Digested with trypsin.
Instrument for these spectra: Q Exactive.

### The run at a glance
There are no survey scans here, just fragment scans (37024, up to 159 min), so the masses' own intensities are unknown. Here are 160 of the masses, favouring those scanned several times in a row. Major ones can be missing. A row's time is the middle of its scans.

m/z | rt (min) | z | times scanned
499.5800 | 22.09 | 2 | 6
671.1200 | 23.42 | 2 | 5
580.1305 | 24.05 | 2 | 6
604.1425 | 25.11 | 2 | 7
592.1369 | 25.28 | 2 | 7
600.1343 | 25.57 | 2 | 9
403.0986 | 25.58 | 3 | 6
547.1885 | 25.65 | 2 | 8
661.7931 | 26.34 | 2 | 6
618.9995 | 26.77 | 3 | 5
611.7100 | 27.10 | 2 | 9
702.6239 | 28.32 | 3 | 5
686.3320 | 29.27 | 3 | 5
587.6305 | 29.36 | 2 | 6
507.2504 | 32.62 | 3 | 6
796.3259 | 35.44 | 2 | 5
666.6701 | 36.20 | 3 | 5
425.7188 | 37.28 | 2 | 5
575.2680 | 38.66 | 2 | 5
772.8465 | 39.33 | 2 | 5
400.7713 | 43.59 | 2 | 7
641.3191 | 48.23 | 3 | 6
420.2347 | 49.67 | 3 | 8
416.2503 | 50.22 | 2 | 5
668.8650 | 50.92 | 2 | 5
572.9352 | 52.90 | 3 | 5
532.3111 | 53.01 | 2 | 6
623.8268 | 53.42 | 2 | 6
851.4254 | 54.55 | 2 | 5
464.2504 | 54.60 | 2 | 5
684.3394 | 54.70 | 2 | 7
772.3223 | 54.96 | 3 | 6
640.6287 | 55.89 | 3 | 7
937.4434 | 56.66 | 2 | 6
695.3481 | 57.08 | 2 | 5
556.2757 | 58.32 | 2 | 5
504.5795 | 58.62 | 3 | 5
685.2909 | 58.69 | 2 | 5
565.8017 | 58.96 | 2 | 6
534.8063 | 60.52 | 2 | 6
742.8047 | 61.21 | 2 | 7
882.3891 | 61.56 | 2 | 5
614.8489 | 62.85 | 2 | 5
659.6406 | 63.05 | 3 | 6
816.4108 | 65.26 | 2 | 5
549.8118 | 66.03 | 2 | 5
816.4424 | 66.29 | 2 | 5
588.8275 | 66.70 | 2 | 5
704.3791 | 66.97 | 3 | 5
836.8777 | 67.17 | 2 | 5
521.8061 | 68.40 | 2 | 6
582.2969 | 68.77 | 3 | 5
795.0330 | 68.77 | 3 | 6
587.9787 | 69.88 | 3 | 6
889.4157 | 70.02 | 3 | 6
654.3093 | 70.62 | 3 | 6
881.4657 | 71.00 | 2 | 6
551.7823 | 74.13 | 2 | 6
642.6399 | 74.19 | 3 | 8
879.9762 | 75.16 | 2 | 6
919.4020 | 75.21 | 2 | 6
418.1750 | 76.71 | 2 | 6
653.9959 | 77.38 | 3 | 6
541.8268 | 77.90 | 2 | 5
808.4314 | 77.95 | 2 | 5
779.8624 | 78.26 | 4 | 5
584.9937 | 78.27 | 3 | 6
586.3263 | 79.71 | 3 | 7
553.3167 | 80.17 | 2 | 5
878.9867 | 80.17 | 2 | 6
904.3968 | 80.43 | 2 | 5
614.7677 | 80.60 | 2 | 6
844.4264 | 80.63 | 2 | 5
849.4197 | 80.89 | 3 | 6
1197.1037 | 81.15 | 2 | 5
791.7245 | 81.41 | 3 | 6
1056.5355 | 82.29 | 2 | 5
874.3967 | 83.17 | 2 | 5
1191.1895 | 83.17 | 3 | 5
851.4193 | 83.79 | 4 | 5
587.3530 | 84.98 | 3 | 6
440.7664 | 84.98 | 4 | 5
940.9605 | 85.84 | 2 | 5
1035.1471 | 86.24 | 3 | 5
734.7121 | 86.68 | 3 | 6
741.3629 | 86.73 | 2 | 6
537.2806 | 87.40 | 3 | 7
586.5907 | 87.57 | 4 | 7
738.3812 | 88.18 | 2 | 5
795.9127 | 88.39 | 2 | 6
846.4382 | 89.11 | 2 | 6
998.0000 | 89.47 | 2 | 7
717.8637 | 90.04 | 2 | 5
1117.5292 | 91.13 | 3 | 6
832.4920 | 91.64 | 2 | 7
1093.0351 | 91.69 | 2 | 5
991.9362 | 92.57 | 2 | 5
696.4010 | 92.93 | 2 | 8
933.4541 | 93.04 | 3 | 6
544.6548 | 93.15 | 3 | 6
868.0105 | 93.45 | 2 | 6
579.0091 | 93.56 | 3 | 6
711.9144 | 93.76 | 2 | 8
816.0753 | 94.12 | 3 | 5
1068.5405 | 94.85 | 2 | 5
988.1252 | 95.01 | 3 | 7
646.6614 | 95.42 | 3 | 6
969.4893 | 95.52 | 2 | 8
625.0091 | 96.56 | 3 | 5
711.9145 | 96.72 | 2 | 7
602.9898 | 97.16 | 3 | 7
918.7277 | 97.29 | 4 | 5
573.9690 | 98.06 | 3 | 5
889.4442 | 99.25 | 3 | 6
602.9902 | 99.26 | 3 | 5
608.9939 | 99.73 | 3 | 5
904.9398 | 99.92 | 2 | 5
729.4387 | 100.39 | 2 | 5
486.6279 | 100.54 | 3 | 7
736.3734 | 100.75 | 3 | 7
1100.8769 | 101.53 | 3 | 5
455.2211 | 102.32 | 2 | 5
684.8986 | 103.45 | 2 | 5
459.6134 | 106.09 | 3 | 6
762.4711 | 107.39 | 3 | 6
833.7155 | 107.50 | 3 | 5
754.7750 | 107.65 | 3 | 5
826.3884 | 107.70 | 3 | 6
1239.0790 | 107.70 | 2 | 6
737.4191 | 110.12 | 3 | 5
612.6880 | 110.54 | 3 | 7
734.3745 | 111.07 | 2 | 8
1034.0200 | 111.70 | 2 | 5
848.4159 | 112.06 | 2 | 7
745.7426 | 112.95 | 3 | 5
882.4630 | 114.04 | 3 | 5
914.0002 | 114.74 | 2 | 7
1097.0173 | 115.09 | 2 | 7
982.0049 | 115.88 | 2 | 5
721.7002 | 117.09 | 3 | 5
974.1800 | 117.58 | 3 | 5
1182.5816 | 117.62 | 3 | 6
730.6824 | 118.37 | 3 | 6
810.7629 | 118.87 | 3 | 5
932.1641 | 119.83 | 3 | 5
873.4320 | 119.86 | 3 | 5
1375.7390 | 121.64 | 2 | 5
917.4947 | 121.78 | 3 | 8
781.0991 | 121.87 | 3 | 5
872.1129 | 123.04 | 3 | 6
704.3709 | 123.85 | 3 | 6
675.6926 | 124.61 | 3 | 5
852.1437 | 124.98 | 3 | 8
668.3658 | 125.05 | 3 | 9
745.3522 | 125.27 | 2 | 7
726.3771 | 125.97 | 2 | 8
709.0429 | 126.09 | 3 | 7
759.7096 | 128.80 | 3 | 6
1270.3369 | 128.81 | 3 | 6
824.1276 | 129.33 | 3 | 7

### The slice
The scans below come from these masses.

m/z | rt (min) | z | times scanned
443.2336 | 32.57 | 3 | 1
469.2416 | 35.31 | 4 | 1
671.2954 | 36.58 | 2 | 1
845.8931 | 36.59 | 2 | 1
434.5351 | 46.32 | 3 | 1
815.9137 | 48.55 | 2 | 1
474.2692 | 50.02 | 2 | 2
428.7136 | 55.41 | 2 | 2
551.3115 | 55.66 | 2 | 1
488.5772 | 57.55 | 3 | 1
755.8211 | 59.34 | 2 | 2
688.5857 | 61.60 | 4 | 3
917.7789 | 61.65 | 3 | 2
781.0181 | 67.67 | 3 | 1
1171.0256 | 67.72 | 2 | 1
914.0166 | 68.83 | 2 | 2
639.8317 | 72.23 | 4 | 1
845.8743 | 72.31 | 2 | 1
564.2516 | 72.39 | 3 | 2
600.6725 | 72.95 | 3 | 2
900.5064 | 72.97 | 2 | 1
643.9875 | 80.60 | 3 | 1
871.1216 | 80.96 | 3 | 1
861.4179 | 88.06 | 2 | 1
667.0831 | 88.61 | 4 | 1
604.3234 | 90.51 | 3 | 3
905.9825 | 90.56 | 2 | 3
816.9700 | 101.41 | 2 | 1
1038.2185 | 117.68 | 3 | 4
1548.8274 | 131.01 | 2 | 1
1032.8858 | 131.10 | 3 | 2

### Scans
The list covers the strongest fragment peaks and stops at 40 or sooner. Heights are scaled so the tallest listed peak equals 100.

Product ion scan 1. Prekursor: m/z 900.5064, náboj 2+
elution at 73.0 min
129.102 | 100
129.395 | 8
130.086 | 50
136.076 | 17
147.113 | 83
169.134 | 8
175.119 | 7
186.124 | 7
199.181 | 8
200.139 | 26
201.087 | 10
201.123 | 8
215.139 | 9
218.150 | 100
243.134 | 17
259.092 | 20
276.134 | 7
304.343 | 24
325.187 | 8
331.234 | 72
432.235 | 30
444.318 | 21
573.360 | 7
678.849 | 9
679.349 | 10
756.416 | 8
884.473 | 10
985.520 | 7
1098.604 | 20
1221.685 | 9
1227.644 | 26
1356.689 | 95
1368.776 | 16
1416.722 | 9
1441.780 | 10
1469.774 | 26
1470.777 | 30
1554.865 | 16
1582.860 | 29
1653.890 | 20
Plausible peptides: {"FQRPVQGATLEEILAK": 0.99}
Fragment assignments: 218.150 [y2], 129.102 [y1-H2O], 1356.689 [b12], 147.113 [y1], 331.234 [y3], 130.086 [y1-NH3], 1470.777 [b13 iso1], 432.235 [b3], 1582.860 [b14], 1469.774 [b13], 200.139 [y2-H2O], 1227.644 [b11], 444.318 [y4], 1653.890 [b15], 259.092 [internal-EE], 1098.604 [b10], 243.134 [internal-LE], 1554.865 [a14], 1368.776 [y13], 679.349 [b12(2+) iso1], 1441.780 [a13], 884.473 [b8], 215.139 [internal-TL], 678.849 [b12(2+)], 756.416 [b6], 325.187 [internal-PVQ], 201.123 [y2-NH3], 276.134 [b2], 985.520 [b9], 573.360 [y5]

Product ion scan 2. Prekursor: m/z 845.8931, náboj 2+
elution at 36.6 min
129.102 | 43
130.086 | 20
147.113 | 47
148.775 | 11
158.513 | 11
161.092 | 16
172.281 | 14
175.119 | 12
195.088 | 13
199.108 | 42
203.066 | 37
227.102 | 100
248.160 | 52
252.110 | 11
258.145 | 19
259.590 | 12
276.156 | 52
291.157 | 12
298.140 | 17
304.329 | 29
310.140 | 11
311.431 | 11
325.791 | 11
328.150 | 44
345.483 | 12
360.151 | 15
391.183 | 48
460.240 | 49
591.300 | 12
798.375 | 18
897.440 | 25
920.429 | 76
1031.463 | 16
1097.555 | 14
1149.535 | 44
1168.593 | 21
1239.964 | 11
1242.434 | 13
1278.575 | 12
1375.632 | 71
Plausible peptides: {"DSLPETQSNQTVDEK": 0.99}
Fragment assignments: 227.102 [internal-PE], 920.429 [y8], 1375.632 [y12], 276.156 [y2], 391.183 [y3], 147.113 [y1], 328.150 [internal-PET], 1149.535 [y10], 129.102 [y1-H2O], 199.108 [internal-PE-CO], 203.066 [b2], 130.086 [y1-NH3], 258.145 [y2-H2O], 298.140 [b3-H2O], 1031.463 [y9-NH3], 1278.575 [y11], 591.300 [y5], 310.140 [internal-PET-H2O]

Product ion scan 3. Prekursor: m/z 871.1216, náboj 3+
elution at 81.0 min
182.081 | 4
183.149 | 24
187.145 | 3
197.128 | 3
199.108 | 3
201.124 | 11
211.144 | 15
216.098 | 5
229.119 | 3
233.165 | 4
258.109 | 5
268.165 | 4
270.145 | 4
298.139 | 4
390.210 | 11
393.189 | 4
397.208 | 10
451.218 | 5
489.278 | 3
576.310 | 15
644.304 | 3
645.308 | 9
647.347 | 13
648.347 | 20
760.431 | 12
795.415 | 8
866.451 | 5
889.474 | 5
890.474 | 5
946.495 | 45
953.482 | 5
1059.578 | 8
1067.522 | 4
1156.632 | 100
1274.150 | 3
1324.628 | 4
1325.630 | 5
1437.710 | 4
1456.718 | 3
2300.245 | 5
Plausible peptides: {"AAPSHAIFASNTSSLPIGEIASVTNR": 0.99}
Fragment assignments: 1156.632 [y11], 946.495 [y9], 183.149 [internal-LP-CO], 648.347 [b7], 576.310 [y5], 211.144 [internal-LP], 647.347 [y6], 760.431 [y7], 201.124 [internal-SL], 390.210 [y3], 397.208 [internal-PIGE], 795.415 [b8], 1059.578 [y10], 953.482 [b10], 890.474 [y8 iso1], 866.451 [b9], 1325.630 [b14-H2O iso1], 216.098 [internal-NT], 889.474 [y8], 393.189 [internal-APSH], 268.165 [internal-PIG], 1324.628 [b14-H2O], 1067.522 [b11], 1437.710 [b15-H2O], 489.278 [y4]

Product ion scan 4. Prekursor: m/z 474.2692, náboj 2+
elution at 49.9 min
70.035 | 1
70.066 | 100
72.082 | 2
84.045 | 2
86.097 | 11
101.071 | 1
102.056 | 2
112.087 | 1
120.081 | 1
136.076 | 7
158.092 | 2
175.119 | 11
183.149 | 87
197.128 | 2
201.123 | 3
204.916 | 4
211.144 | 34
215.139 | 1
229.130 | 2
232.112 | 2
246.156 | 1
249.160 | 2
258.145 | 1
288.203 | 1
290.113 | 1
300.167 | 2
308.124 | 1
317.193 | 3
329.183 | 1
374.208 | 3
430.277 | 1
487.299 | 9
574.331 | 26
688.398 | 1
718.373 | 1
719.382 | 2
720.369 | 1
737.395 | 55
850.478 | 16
Plausible peptides: {"PLYSGLAAR": 0.99}
Fragment assignments: 70.066 [imm P], 183.149 [a2], 737.395 [y7], 211.144 [b2], 574.331 [y6], 850.478 [y8], 175.119 [y1], 86.097 [imm L/I], 487.299 [y5], 136.076 [imm Y], 374.208 [b3], 317.193 [y3], 158.092 [y1-NH3], 300.167 [y3-NH3], 229.130 [y2-NH3], 719.382 [y7-H2O], 258.145 [internal-SGL], 720.369 [y7-NH3], 290.113 [internal-YSG-H2O], 430.277 [y4], 329.183 [internal-SGLA], 112.087 [imm R-NH3], 246.156 [y2], 308.124 [internal-YSG]

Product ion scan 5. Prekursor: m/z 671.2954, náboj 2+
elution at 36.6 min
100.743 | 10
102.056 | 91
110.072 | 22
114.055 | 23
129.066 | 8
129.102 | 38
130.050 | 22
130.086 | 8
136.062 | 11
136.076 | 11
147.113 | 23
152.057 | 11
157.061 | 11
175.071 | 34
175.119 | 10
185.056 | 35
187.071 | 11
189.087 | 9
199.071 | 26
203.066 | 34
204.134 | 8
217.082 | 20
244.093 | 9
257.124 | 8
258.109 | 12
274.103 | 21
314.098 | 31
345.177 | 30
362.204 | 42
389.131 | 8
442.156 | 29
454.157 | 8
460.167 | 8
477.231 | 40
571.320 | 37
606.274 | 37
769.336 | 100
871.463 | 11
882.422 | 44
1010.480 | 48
Plausible peptides: {"DSEGALYEDNTK": 0.99}
Fragment assignments: 769.336 [y6], 102.056 [imm E], 1010.480 [y9], 882.422 [y7], 362.204 [y3], 477.231 [y4], 129.102 [y1-H2O], 606.274 [y5], 185.056 [b2-H2O], 203.066 [b2], 175.071 [a2], 314.098 [b3-H2O], 345.177 [y3-NH3], 442.156 [b5-H2O], 199.071 [internal-SE-H2O], 147.113 [y1], 274.103 [internal-SEG], 217.082 [internal-SE], 258.109 [internal-EGA], 187.071 [internal-EG], 136.076 [imm Y], 189.087 [internal-SE-CO], 130.086 [y1-NH3], 389.131 [b4], 460.167 [b5], 129.066 [internal-GA]

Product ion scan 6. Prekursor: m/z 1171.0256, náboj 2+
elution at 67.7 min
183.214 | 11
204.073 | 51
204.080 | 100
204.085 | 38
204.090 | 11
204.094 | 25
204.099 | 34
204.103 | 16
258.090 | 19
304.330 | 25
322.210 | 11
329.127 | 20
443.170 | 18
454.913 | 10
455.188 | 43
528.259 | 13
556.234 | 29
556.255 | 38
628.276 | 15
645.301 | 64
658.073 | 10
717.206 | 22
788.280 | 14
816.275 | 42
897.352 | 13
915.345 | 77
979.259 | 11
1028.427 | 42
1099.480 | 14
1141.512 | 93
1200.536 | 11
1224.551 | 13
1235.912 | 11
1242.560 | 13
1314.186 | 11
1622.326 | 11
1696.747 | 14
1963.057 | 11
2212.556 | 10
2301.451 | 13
Plausible peptides: {"C[Carbamidomethyl]C[Carbamidomethyl]DGSHVVLITPNQDPC[Carbamidomethyl]ANLA": 0.90}
Fragment assignments: 1141.512 [b10], 915.345 [b8], 645.301 [y6], 455.188 [internal-PNQD], 1028.427 [b9], 816.275 [b7], 556.255 [internal-PC[Carbamidomethyl]ANL], 717.206 [b6], 329.127 [internal-PC[Carbamidomethyl]A], 258.090 [internal-PC[Carbamidomethyl]], 443.170 [internal-PC[Carbamidomethyl]AN], 628.276 [y6-NH3], 788.280 [a7], 1696.747 [b15], 1099.480 [y10], 1242.560 [b11], 1224.551 [b11-H2O], 1200.536 [y11]

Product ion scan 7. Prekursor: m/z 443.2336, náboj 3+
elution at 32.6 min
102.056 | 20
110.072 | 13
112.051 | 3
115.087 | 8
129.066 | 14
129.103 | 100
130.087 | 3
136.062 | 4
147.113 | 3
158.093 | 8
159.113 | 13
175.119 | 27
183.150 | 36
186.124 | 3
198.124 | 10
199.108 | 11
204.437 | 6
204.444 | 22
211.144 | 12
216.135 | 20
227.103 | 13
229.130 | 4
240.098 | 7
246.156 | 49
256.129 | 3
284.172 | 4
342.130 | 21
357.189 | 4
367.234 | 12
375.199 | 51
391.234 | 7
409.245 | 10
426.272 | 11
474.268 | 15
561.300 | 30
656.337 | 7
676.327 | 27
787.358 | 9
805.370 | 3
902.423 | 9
Plausible peptides: {"SKPLPEDSVEAR": 0.95}
Fragment assignments: 375.199 [y3], 246.156 [y2], 183.150 [internal-PL-CO], 561.300 [y5], 175.119 [y1], 676.327 [y6], 342.130 [internal-PED], 102.056 [imm E], 216.135 [b2], 474.268 [y4], 227.103 [internal-PE], 211.144 [internal-PL], 199.108 [b2-NH3], 426.272 [b4], 409.245 [b4-NH3], 198.124 [b2-H2O], 787.358 [y7-H2O], 902.423 [y8], 158.093 [y1-NH3], 357.189 [y3-H2O], 229.130 [y2-NH3], 805.370 [y7]

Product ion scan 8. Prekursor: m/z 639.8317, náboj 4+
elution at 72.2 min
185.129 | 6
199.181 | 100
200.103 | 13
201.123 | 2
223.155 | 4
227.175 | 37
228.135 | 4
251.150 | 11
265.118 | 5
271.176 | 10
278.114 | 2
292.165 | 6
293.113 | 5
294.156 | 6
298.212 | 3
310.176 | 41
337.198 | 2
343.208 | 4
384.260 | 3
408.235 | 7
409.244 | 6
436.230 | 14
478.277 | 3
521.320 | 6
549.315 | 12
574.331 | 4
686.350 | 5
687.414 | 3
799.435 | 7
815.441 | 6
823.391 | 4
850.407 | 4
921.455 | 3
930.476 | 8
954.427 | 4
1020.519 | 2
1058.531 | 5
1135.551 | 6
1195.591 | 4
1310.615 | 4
Plausible peptides: {"LLAAGVHLGSNNVDHQMLNYVYK": 0.90}
Fragment assignments: 199.181 [a2], 310.176 [y2], 227.175 [b2], 200.103 [internal-AAG], 251.150 [internal-HL], 930.476 [y7], 799.435 [y6], 185.129 [internal-LA], 409.244 [y3], 294.156 [internal-GVH], 292.165 [y2-H2O], 1058.531 [y8], 686.350 [y5], 228.135 [internal-LN], 1310.615 [y10], 223.155 [internal-HL-CO], 1195.591 [y9], 298.212 [b3], 278.114 [internal-NY]

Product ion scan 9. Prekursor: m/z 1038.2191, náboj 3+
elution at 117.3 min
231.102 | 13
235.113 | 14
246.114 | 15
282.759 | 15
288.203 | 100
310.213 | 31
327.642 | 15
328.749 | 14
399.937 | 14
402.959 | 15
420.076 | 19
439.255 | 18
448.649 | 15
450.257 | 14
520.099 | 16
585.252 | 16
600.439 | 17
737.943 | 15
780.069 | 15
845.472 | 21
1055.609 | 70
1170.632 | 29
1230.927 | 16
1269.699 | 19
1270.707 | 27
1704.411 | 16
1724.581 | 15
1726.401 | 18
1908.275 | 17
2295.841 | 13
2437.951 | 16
Plausible peptides: {"EIPVISVVAIM[Oxidation]GTTEESAVDPLTEVLN[Deamidated]IR": 0.60}
Fragment assignments: 288.203 [y2], 1055.609 [y9], 310.213 [internal-IPV], 1170.632 [y10], 1270.707 [y11 iso1], 845.472 [y7], 1269.699 [y11], 439.255 [b4]

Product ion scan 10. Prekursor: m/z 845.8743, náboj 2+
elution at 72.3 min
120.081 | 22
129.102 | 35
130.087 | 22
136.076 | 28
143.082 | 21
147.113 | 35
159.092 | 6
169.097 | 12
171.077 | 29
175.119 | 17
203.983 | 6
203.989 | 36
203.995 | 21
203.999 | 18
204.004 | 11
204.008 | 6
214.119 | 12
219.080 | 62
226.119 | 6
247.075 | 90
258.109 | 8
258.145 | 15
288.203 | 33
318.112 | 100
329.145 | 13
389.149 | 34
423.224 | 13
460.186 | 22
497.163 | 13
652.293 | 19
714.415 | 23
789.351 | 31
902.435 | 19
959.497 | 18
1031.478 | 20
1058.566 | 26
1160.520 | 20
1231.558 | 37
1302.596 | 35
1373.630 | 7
Plausible peptides: no peptide assigned

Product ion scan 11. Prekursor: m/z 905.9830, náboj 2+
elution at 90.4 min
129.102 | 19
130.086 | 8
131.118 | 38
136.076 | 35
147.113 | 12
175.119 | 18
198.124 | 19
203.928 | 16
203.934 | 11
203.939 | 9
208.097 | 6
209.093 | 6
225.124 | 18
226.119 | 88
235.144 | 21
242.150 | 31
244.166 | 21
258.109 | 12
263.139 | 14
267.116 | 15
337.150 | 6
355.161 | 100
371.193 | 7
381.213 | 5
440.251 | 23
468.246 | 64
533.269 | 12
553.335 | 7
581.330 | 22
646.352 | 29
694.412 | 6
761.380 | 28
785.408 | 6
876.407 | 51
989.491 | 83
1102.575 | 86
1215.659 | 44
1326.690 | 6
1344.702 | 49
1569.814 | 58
Plausible peptides: {"LQPQEIIIDDLTQER": 0.99}
Fragment assignments: 355.161 [internal-PQE], 226.119 [internal-QP], 1102.575 [y9], 989.491 [y8], 468.246 [internal-PQEI], 1569.814 [y13], 876.407 [y7], 1344.702 [y11], 1215.659 [y10], 242.150 [b2], 646.352 [y5], 761.380 [y6], 581.330 [internal-PQEII], 198.124 [internal-QP-CO], 225.124 [b2-NH3], 175.119 [y1], 258.109 [internal-QE], 533.269 [y4], 371.193 [internal-QEI], 337.150 [internal-PQE-H2O], 1326.690 [y11-H2O], 694.412 [internal-PQEIII], 785.408 [y13(2+)]

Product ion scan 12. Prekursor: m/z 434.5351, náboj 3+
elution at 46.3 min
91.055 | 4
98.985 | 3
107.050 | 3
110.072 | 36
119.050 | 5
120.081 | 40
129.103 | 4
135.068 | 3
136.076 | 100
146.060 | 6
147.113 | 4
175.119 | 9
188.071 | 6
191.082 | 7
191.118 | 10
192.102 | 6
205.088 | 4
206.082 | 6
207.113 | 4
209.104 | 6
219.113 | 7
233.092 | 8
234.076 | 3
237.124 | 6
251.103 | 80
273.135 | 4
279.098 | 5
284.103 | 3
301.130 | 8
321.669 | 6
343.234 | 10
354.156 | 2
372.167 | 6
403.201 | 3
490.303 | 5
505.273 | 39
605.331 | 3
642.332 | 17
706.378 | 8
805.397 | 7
Plausible peptides: {"DYFAYHASTAR": 0.99}
Fragment assignments: 136.076 [imm Y], 251.103 [a2], 120.081 [imm F], 505.273 [y5], 110.072 [imm H], 642.332 [y6], 191.118 [internal-FA-CO], 175.119 [y1], 301.130 [internal-YH], 219.113 [internal-FA], 805.397 [y7], 321.669 [y6(2+)], 209.104 [internal-HA], 372.167 [internal-AYH], 279.098 [b2], 273.135 [internal-YH-CO], 403.201 [y7(2+)]

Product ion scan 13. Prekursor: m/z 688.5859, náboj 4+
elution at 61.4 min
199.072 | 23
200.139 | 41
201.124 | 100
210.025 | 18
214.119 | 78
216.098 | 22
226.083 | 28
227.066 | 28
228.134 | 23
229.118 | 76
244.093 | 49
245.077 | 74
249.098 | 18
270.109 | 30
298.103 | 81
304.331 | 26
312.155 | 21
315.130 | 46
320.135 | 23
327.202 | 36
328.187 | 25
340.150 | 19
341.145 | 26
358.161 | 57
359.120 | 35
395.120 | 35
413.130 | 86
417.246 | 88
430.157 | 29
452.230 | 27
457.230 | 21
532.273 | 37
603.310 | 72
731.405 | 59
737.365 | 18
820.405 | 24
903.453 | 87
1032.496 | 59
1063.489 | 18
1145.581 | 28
Plausible peptides: {"ANEDIVNLQDHTQQLEGDKADLER": 0.90}
Fragment assignments: 201.124 [internal-DI-CO], 417.246 [y3], 903.453 [y8], 413.130 [b4-NH3], 298.103 [b3-NH3], 214.119 [internal-VN], 229.118 [internal-DI], 245.077 [internal-ED], 603.310 [y5], 1032.496 [y9], 731.405 [y6], 358.161 [internal-EDI], 244.093 [internal-NE], 315.130 [b3], 200.139 [internal-KA], 532.273 [y4], 327.202 [internal-IVN], 359.120 [internal-NED], 430.157 [b4], 1145.581 [y10], 226.083 [internal-NE-H2O], 227.066 [internal-ED-H2O], 452.230 [y8(2+)], 328.187 [internal-DIV], 820.405 [y14(2+)], 228.134 [internal-NL], 216.098 [internal-NE-CO], 457.230 [internal-EDIV], 340.150 [internal-EDI-H2O]

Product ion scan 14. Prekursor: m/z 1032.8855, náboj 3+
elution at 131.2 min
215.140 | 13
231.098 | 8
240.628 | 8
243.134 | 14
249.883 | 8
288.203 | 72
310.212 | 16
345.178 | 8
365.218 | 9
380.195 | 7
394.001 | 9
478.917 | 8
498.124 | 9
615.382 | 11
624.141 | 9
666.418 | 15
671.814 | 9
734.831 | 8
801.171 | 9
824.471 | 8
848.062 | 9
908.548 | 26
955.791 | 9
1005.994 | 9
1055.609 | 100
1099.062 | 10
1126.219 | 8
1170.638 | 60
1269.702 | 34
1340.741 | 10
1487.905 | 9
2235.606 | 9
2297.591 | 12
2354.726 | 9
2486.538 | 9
Plausible peptides: {"EIPVISVVAIMGTTEESAVDPLTEVLN[Deamidated]IR": 0.90}
Fragment assignments: 1055.609 [y9], 288.203 [y2], 1170.638 [y10], 1269.702 [y11], 908.548 [b9], 310.212 [internal-IPV], 243.134 [b2], 215.140 [a2], 615.382 [y5], 1340.741 [y12], 231.098 [internal-TE]

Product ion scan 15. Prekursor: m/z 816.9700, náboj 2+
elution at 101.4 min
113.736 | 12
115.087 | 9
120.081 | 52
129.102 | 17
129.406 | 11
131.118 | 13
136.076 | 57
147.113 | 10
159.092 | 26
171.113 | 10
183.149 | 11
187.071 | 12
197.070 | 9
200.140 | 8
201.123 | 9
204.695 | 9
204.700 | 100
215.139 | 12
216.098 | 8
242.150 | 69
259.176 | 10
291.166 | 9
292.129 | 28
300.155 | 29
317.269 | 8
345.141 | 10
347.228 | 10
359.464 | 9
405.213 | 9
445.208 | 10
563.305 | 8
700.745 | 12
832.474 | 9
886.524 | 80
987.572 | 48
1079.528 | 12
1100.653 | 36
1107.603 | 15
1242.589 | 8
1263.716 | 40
Plausible peptides: {"GALQYLTPLLTDSLK": 0.90}
Fragment assignments: 886.524 [y8], 242.150 [b3], 136.076 [imm Y], 987.572 [y9], 1263.716 [y11], 1100.653 [y10], 292.129 [internal-QY], 129.102 [y1-H2O], 215.139 [internal-LT], 347.228 [y3], 147.113 [y1], 405.213 [internal-LQY], 201.123 [internal-SL], 563.305 [y5]

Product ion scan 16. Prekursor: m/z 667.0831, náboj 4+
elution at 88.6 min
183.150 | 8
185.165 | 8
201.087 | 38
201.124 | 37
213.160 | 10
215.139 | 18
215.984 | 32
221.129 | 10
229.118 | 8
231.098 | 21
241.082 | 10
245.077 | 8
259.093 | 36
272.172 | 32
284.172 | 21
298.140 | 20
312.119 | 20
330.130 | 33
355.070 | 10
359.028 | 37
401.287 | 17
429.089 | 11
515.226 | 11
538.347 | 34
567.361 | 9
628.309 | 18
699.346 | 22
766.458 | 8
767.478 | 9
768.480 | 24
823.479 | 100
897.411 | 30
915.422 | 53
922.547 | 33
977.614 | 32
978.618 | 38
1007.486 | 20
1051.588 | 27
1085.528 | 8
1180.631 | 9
Plausible peptides: {"TFEHIASEIGAEEAEEVGVEHLLR": 0.99}
Fragment assignments: 823.479 [y7], 915.422 [b8], 201.087 [internal-AE], 201.124 [internal-EV-CO], 259.093 [internal-EE], 538.347 [y4], 922.547 [y8], 330.130 [internal-AEE], 897.411 [b8-H2O], 1051.588 [y9], 699.346 [b6], 231.098 [internal-EE-CO], 312.119 [internal-AEE-H2O], 628.309 [b5], 401.287 [y3], 515.226 [b4], 241.082 [internal-EE-H2O], 221.129 [a2], 1180.631 [y10], 1085.528 [b10], 766.458 [y6], 229.118 [internal-EV]

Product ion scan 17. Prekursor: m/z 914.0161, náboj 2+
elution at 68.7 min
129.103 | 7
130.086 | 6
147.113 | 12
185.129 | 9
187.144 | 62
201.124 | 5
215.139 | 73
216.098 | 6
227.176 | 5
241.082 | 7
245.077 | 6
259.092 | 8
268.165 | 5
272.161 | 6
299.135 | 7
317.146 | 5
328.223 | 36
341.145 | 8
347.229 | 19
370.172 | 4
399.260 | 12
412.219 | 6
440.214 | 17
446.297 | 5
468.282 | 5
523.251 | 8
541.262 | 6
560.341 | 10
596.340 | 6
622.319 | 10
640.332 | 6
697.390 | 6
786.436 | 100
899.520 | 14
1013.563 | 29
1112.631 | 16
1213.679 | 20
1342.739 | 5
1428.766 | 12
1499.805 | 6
Plausible peptides: {"TILASQTVNIPENVTVK": 0.99}
Fragment assignments: 786.436 [y7], 215.139 [b2], 187.144 [a2], 328.223 [b3], 1013.563 [y9], 1213.679 [y11], 347.229 [y3], 440.214 [internal-PENV], 1112.631 [y10], 899.520 [y8], 399.260 [b4], 1428.766 [y13], 147.113 [y1], 560.341 [y5], 185.129 [internal-LA], 341.145 [internal-PEN], 129.103 [y1-H2O], 299.135 [internal-SQT-H2O], 1499.805 [y14], 130.086 [y1-NH3], 541.262 [internal-PENVT], 697.390 [b7-H2O], 216.098 [internal-SQ], 640.332 [internal-PENVTV], 272.161 [internal-LAS], 596.340 [b6-H2O], 468.282 [b5-H2O], 201.124 [internal-TV], 317.146 [internal-SQT], 446.297 [y4], 227.176 [internal-IL]

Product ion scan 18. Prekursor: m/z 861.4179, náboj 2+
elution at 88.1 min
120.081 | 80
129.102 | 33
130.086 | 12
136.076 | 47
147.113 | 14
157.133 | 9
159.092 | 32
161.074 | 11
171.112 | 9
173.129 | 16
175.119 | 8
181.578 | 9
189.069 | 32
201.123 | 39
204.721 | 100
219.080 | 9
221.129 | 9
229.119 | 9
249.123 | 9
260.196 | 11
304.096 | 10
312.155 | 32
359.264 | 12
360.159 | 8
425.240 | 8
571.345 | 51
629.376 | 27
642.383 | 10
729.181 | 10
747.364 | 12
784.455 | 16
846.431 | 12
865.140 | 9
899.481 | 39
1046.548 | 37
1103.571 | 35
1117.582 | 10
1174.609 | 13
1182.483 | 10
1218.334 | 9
Plausible peptides: {"GMLDMAGFDAAAPDVIK": 0.99}
Fragment assignments: 120.081 [imm F], 571.345 [y5], 201.123 [internal-LD-CO], 899.481 [y9], 1046.548 [y10], 1103.571 [y11], 129.102 [y1-H2O], 312.155 [internal-PDV], 189.069 [b2], 784.455 [y8], 147.113 [y1], 1174.609 [y12], 359.264 [y3], 130.086 [y1-NH3], 161.074 [a2], 260.196 [y2], 642.383 [y6], 229.119 [internal-LD], 425.240 [internal-PDVI], 360.159 [internal-MLD]

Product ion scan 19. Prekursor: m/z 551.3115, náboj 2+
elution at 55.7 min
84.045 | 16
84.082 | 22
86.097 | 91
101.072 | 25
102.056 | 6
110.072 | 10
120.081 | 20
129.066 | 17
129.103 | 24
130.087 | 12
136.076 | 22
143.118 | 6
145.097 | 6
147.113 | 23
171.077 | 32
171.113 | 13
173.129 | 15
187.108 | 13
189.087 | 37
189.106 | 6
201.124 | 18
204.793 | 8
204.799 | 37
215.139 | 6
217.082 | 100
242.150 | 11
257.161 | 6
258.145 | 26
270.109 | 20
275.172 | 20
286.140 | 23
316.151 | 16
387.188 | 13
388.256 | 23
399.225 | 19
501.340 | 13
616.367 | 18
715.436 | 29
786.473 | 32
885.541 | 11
Plausible peptides: {"TDVAVDIIQK": 0.99}
Fragment assignments: 217.082 [b2], 86.097 [imm L/I], 189.087 [a2], 786.473 [y7], 715.436 [y6], 258.145 [y2-NH3], 101.072 [imm Q], 129.103 [y1-H2O], 147.113 [y1], 286.140 [internal-DVA], 388.256 [y3], 84.082 [imm K-NH3], 275.172 [y2], 399.225 [internal-AVDI], 616.367 [y5], 316.151 [b3], 84.045 [imm Q-NH3], 171.113 [internal-VA], 501.340 [y4], 387.188 [b4], 130.087 [y1-NH3], 242.150 [internal-IQ], 885.541 [y8], 143.118 [internal-VA-CO], 257.161 [y2-H2O]

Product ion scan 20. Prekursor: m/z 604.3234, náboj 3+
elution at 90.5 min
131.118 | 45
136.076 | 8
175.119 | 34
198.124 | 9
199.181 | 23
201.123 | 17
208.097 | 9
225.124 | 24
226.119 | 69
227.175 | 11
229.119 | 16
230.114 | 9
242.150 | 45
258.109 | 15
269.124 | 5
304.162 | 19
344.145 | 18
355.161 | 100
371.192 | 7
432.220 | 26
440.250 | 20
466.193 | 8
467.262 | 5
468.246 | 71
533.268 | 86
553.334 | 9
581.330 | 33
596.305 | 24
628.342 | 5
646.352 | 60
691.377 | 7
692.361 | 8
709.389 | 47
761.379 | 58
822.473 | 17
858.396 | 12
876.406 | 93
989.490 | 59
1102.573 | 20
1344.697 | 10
Same neutral mass as scan 11, at another charge and at about the same time. The peaks in common include scan 11's y1, y4, y5, y6, y7, y8, y9 and y11.
Plausible peptides: {"LQPQEIIIDDLTQER": 0.99}
Fragment assignments: 355.161 [internal-PQE], 876.406 [y7], 533.268 [y4], 468.246 [internal-PQEI], 226.119 [internal-QP], 646.352 [y5], 989.490 [y8], 761.379 [y6], 709.389 [b6], 242.150 [b2], 175.119 [y1], 581.330 [internal-PQEII], 432.220 [y3], 596.305 [b5], 225.124 [b2-NH3], 199.181 [internal-II-CO], 1102.573 [y9], 304.162 [y2], 344.145 [internal-IDD], 201.123 [internal-ID-CO], 822.473 [b7], 229.119 [internal-ID], 258.109 [internal-QE], 858.396 [y7-H2O], 227.175 [internal-II], 1344.697 [y11], 198.124 [internal-QP-CO], 230.114 [internal-TQ], 692.361 [b6-NH3], 371.192 [internal-QEI], 691.377 [b6-H2O], 628.342 [y5-H2O], 467.262 [b4]

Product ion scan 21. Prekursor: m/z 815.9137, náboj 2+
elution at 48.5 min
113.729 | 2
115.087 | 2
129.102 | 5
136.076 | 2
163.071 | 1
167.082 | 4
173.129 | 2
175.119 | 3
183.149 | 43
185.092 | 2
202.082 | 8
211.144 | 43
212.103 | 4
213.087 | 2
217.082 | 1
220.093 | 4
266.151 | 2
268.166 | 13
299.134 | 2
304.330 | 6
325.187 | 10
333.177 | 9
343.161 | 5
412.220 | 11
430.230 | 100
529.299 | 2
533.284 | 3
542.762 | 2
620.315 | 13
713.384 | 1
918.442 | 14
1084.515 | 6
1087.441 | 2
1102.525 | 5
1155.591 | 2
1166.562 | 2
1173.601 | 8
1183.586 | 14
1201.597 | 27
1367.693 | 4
Plausible peptides: {"IGPQHSPSNPSVPLGGS": 0.99}
Fragment assignments: 430.230 [y5], 183.149 [internal-PL-CO], 211.144 [internal-PL], 1201.597 [b12], 1183.586 [b12-H2O], 918.442 [b9], 268.166 [b3], 620.315 [b6], 412.220 [y5-H2O], 325.187 [internal-PLGG], 333.177 [y4], 1173.601 [a12], 202.082 [y3-H2O], 1084.515 [b11-H2O], 1102.525 [b11], 212.103 [internal-NP], 167.082 [internal-SP-H2O], 220.093 [y3], 533.284 [b5], 185.092 [internal-SP], 529.299 [y6], 542.762 [b11-H2O(2+)], 299.134 [internal-PSN], 713.384 [y8], 163.071 [y2]

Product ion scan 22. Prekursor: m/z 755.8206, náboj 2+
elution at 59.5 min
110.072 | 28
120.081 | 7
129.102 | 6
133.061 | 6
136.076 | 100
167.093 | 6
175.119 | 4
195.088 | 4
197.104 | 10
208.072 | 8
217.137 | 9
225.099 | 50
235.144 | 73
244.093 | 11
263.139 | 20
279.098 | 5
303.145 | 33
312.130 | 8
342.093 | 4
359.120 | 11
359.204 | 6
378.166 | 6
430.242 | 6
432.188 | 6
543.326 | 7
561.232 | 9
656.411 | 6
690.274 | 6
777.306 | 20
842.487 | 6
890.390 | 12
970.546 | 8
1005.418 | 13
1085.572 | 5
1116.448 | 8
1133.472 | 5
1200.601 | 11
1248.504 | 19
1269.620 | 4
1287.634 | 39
Plausible peptides: {"VYDQDLSEEEHF": 0.99}
Fragment assignments: 136.076 [imm Y], 235.144 [a2], 303.145 [y2], 110.072 [imm H], 263.139 [b2], 777.306 [y6], 1248.504 [y10], 1005.418 [y8], 890.390 [y7], 244.093 [internal-DQ], 359.120 [internal-DQD], 561.232 [y4], 1116.448 [y9-NH3], 120.081 [imm F], 690.274 [y5], 432.188 [y3], 378.166 [b3], 279.098 [internal-YD], 1133.472 [y9]

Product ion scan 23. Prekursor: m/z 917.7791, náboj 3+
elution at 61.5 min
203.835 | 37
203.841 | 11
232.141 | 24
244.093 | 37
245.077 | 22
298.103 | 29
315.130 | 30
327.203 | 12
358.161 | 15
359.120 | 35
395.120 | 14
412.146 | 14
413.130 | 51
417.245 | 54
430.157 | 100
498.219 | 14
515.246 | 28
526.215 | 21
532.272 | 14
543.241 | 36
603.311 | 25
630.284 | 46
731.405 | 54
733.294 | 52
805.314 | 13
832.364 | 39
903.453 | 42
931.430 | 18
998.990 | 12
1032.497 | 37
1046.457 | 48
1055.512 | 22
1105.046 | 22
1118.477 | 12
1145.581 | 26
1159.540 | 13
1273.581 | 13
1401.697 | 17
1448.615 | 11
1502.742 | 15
The same neutral mass as scan 13, in a different charge state and at about the same time. Shared peaks include scan 13's b4, y3, y4, y5, y6, y8, y9 and y10.
Plausible peptides: {"ANEDIVNLQDHTQQLEGDKADLER": 0.99}
Fragment assignments: 430.157 [b4], 731.405 [y6], 417.245 [y3], 413.130 [b4-NH3], 903.453 [y8], 1032.497 [y9], 244.093 [internal-NE], 543.241 [b5], 359.120 [internal-NED], 315.130 [b3], 298.103 [b3-NH3], 515.246 [y4-NH3], 1145.581 [y10], 603.311 [y5], 1055.512 [y18(2+)], 245.077 [internal-ED], 1105.046 [y19(2+)], 526.215 [b5-NH3], 1401.697 [y12], 358.161 [internal-EDI], 1502.742 [y13], 412.146 [b4-H2O], 532.272 [y4], 1159.540 [b21-NH3(2+)], 327.203 [internal-IVN]

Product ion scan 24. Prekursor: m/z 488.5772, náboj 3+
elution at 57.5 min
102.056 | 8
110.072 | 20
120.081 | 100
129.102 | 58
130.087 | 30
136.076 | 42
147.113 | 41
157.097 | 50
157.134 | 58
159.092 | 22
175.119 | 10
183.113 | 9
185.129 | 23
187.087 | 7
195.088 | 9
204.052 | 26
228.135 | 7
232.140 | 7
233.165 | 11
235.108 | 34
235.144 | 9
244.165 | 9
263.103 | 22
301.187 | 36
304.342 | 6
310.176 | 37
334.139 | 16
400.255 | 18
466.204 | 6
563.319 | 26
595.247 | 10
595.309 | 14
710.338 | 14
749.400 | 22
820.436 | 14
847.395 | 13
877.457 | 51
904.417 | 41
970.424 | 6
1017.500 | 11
Plausible peptides: {"IADFIGHDGVEYK": 0.99}
Fragment assignments: 120.081 [imm F], 157.134 [a2], 129.102 [y1-H2O], 157.097 [internal-GV], 136.076 [imm Y], 147.113 [y1], 904.417 [y8], 310.176 [y2], 235.108 [internal-DF-CO], 130.087 [y1-NH3], 185.129 [b2], 263.103 [internal-DF], 110.072 [imm H], 334.139 [internal-ADF], 595.309 [y5], 710.338 [y6], 847.395 [y7], 1017.500 [y9], 195.088 [internal-GH], 102.056 [imm E]

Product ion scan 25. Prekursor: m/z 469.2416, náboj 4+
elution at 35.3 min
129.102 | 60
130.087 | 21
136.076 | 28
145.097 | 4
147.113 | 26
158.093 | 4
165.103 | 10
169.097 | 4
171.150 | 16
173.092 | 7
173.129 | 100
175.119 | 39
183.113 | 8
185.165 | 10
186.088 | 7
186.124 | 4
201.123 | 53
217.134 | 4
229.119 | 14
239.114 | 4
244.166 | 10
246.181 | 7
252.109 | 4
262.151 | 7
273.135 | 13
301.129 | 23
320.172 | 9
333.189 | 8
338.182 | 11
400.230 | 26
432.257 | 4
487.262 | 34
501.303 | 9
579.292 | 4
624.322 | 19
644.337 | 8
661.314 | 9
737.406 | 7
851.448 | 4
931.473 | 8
Plausible peptides: {"SIHYHTVNANLHSPQR": 0.99}
Fragment assignments: 173.129 [a2], 201.123 [b2], 175.119 [y1], 487.262 [y4], 136.076 [imm Y], 400.230 [y3], 301.129 [internal-HY], 624.322 [y5], 273.135 [internal-HY-CO], 338.182 [b3], 320.172 [b3-H2O], 183.113 [b2-H2O], 186.088 [internal-NA], 737.406 [y6], 851.448 [y7], 239.114 [internal-HT], 158.093 [y1-NH3]

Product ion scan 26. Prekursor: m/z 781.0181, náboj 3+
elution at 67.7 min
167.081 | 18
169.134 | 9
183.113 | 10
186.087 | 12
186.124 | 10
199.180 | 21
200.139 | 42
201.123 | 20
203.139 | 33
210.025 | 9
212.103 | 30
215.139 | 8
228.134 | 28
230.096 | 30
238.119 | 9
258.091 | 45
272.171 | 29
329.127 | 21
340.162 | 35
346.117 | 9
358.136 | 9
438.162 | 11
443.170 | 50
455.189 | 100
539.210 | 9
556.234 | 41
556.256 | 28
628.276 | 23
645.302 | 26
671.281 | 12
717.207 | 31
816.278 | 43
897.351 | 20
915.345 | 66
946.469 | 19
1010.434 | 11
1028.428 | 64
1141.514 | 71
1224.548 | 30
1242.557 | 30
Same neutral mass as scan 6, at another charge and at about the same time. The peaks in common include scan 6's b6, b7, b8, b9, b10, b11 and y6.
Plausible peptides: {"C[Carbamidomethyl]C[Carbamidomethyl]DGSHVVLITPNQDPC[Carbamidomethyl]ANLA": 0.90}
Fragment assignments: 455.189 [internal-PNQD], 1141.514 [b10], 915.345 [b8], 1028.428 [b9], 443.170 [internal-PC[Carbamidomethyl]AN], 816.278 [b7], 340.162 [internal-PNQ], 203.139 [y2], 717.207 [b6], 1242.557 [b11], 1224.548 [b11-H2O], 556.256 [internal-PC[Carbamidomethyl]ANL], 645.302 [y6], 628.276 [y6-NH3], 329.127 [internal-PC[Carbamidomethyl]A], 346.117 [internal-C[Carbamidomethyl]AN], 358.136 [internal-NQD]

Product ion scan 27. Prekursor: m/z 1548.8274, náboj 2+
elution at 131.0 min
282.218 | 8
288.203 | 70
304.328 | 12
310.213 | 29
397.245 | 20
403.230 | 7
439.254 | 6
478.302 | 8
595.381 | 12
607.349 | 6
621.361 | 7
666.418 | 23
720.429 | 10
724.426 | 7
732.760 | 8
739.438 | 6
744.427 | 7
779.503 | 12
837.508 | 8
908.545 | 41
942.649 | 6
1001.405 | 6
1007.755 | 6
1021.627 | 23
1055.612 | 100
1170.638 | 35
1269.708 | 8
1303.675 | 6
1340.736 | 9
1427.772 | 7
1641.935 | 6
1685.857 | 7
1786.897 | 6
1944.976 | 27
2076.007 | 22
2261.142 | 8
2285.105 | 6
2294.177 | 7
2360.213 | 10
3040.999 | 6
Same neutral mass as scan 14, in a different charge state and at about the same time. The peaks in common include scan 14's b9, y2, y9, y10, y11 and y12.
Plausible peptides: {"EIPVISVVAIMGTTEESAVDPLTEVLN[Deamidated]IR": 0.99}
Fragment assignments: 1055.612 [y9], 288.203 [y2], 908.545 [b9], 1170.638 [y10], 310.213 [internal-IPV], 1944.976 [y18], 1021.627 [b10], 2076.007 [y19], 397.245 [internal-PVIS], 595.381 [internal-PVISVV], 720.429 [b7-H2O], 1340.736 [y12], 837.508 [b8], 1269.708 [y11], 1685.857 [y15], 1427.772 [y13], 403.230 [y3], 621.361 [b6-H2O], 744.427 [y6], 1786.897 [y16], 439.254 [b4]

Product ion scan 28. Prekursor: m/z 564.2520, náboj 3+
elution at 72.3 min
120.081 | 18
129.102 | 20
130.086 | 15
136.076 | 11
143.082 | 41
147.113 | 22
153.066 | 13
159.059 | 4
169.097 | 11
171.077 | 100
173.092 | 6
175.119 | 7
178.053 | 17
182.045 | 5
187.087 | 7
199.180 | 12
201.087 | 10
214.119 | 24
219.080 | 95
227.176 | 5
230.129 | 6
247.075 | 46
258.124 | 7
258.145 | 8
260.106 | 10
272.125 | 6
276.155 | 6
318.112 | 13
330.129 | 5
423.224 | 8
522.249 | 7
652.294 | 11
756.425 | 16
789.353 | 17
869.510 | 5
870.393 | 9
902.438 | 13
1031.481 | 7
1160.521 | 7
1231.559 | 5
Plausible peptides: no confident match

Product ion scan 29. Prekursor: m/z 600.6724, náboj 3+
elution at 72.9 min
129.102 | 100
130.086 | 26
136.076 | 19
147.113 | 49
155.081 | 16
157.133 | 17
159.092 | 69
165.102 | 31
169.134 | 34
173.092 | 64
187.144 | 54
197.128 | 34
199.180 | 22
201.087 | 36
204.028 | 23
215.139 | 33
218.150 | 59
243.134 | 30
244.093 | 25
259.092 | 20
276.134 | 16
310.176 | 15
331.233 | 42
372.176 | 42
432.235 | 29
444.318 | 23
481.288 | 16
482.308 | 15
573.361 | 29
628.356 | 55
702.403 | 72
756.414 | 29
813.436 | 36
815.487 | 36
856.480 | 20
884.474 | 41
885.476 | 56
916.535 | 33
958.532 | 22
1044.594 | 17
The same neutral mass as scan 1, at another charge and at about the same time. Shared peaks include that scan's b3, b6, b8, y1, y2, y3, y4 and y5.
Plausible peptides: {"FQRPVQGATLEEILAK": 0.99}
Fragment assignments: 129.102 [y1-H2O], 702.403 [y6], 173.092 [internal-AT], 218.150 [y2], 628.356 [b5], 187.144 [internal-TL-CO], 147.113 [y1], 331.233 [y3], 372.176 [internal-LEE], 884.474 [b8], 815.487 [y7], 813.436 [b7], 197.128 [internal-PV], 169.134 [internal-PV-CO], 916.535 [y8], 215.139 [internal-TL], 243.134 [internal-LE], 432.235 [b3], 756.414 [b6], 573.361 [y5], 130.086 [y1-NH3], 444.318 [y4], 259.092 [internal-EE], 856.480 [a8], 1044.594 [y10], 276.134 [b2], 481.288 [internal-QRPV], 155.081 [internal-AT-H2O]

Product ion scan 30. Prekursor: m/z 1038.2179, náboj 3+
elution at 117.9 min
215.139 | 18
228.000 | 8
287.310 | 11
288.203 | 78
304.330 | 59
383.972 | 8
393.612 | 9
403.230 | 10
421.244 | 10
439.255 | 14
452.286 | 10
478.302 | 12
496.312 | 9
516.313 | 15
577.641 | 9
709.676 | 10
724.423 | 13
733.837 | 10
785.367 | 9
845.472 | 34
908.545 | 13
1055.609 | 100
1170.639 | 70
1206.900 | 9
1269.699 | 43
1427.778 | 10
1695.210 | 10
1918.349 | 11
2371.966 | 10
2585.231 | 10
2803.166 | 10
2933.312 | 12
Compared with scan 27, the neutral mass is about 15.99 Da heavier. Recurring here: scan 27's b4, b9, y2, y3, y9, y10 and y11.
Plausible peptides: {"EIPVISVVAIM[Oxidation]GTTEESAVDPLTEVLN[Deamidated]IR": 0.90}
Fragment assignments: 1055.609 [y9], 288.203 [y2], 1170.639 [y10], 1269.699 [y11], 845.472 [y7], 215.139 [a2], 516.313 [y4], 439.255 [b4], 908.545 [b9], 403.230 [y3], 1427.778 [b14], 421.244 [b4-H2O], 496.312 [internal-PVISV]

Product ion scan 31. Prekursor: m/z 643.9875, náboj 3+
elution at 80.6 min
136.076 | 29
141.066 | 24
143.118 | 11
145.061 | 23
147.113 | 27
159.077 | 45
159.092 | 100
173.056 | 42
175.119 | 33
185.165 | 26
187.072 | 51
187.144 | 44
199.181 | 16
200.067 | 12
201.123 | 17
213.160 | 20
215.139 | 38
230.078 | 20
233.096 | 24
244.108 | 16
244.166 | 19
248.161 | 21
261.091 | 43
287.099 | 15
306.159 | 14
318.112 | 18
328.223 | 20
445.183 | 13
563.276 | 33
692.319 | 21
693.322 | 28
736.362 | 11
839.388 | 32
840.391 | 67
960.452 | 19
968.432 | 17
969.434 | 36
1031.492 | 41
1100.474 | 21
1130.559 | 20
Plausible peptides: {"DGGGWTLLVASHTNSWTK": 0.99}
Fragment assignments: 159.092 [imm W], 173.056 [b2], 1031.492 [y9], 147.113 [y1], 145.061 [a2], 248.161 [y2], 230.078 [b3], 1130.559 [y10], 328.223 [internal-TLL], 960.452 [y8], 287.099 [b4], 736.362 [y6]

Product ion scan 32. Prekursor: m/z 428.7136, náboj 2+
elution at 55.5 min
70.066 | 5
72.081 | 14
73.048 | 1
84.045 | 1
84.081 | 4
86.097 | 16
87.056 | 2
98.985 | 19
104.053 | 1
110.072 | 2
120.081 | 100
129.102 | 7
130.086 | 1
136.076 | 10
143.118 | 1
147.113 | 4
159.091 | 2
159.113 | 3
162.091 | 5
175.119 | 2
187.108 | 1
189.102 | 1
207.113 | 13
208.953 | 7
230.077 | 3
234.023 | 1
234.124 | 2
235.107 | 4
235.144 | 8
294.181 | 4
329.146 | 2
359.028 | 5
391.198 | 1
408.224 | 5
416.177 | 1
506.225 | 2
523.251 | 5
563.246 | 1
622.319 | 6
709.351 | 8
Plausible peptides: {"FSVDNFK": 0.99}
Fragment assignments: 120.081 [imm F], 72.081 [imm V], 207.113 [a2], 709.351 [y6], 129.102 [y1-H2O], 622.319 [y5], 523.251 [y4], 408.224 [y3], 235.107 [b2], 84.081 [imm K-NH3], 294.181 [y2], 147.113 [y1], 230.077 [internal-DN], 159.113 [internal-SV-CO], 329.146 [internal-VDN], 87.056 [imm N], 506.225 [y4-NH3], 130.086 [y1-NH3], 187.108 [internal-SV], 563.246 [b5], 391.198 [y3-NH3], 416.177 [internal-SVDN]

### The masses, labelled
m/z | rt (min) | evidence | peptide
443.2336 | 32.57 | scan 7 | SKPLPEDSVEAR
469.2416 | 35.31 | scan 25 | SIHYHTVNANLHSPQR
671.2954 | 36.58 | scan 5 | DSEGALYEDNTK
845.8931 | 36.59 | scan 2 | DSLPETQSNQTVDEK
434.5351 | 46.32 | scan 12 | DYFAYHASTAR
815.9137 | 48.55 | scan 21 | IGPQHSPSNPSVPLGGS
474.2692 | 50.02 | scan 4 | PLYSGLAAR
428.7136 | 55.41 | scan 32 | FSVDNFK
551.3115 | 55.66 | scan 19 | TDVAVDIIQK
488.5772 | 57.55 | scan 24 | IADFIGHDGVEYK
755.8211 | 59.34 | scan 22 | VYDQDLSEEEHF
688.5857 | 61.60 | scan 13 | ANEDIVNLQDHTQQLEGDKADLER
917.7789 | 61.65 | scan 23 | ANEDIVNLQDHTQQLEGDKADLER
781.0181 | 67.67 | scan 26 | C[Carbamidomethyl]C[Carbamidomethyl]DGSHVVLITPNQDPC[Carbamidomethyl]ANLA
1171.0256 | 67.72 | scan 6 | C[Carbamidomethyl]C[Carbamidomethyl]DGSHVVLITPNQDPC[Carbamidomethyl]ANLA
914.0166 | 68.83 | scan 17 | TILASQTVNIPENVTVK
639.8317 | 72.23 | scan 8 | LLAAGVHLGSNNVDHQMLNYVYK
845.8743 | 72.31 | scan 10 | unknown
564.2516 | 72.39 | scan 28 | unknown
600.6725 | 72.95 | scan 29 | FQRPVQGATLEEILAK
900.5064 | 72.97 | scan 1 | FQRPVQGATLEEILAK
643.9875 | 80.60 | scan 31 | DGGGWTLLVASHTNSWTK
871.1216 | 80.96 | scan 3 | AAPSHAIFASNTSSLPIGEIASVTNR
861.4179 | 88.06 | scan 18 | GMLDMAGFDAAAPDVIK
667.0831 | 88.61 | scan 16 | TFEHIASEIGAEEAEEVGVEHLLR
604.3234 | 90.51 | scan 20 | LQPQEIIIDDLTQER
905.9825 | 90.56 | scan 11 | LQPQEIIIDDLTQER
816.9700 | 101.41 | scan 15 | GALQYLTPLLTDSLK
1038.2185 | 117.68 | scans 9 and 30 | EIPVISVVAIM[Oxidation]GTTEESAVDPLTEVLN[Deamidated]IR
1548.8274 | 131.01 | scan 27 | EIPVISVVAIMGTTEESAVDPLTEVLN[Deamidated]IR
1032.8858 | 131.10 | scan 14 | EIPVISVVAIMGTTEESAVDPLTEVLN[Deamidated]IR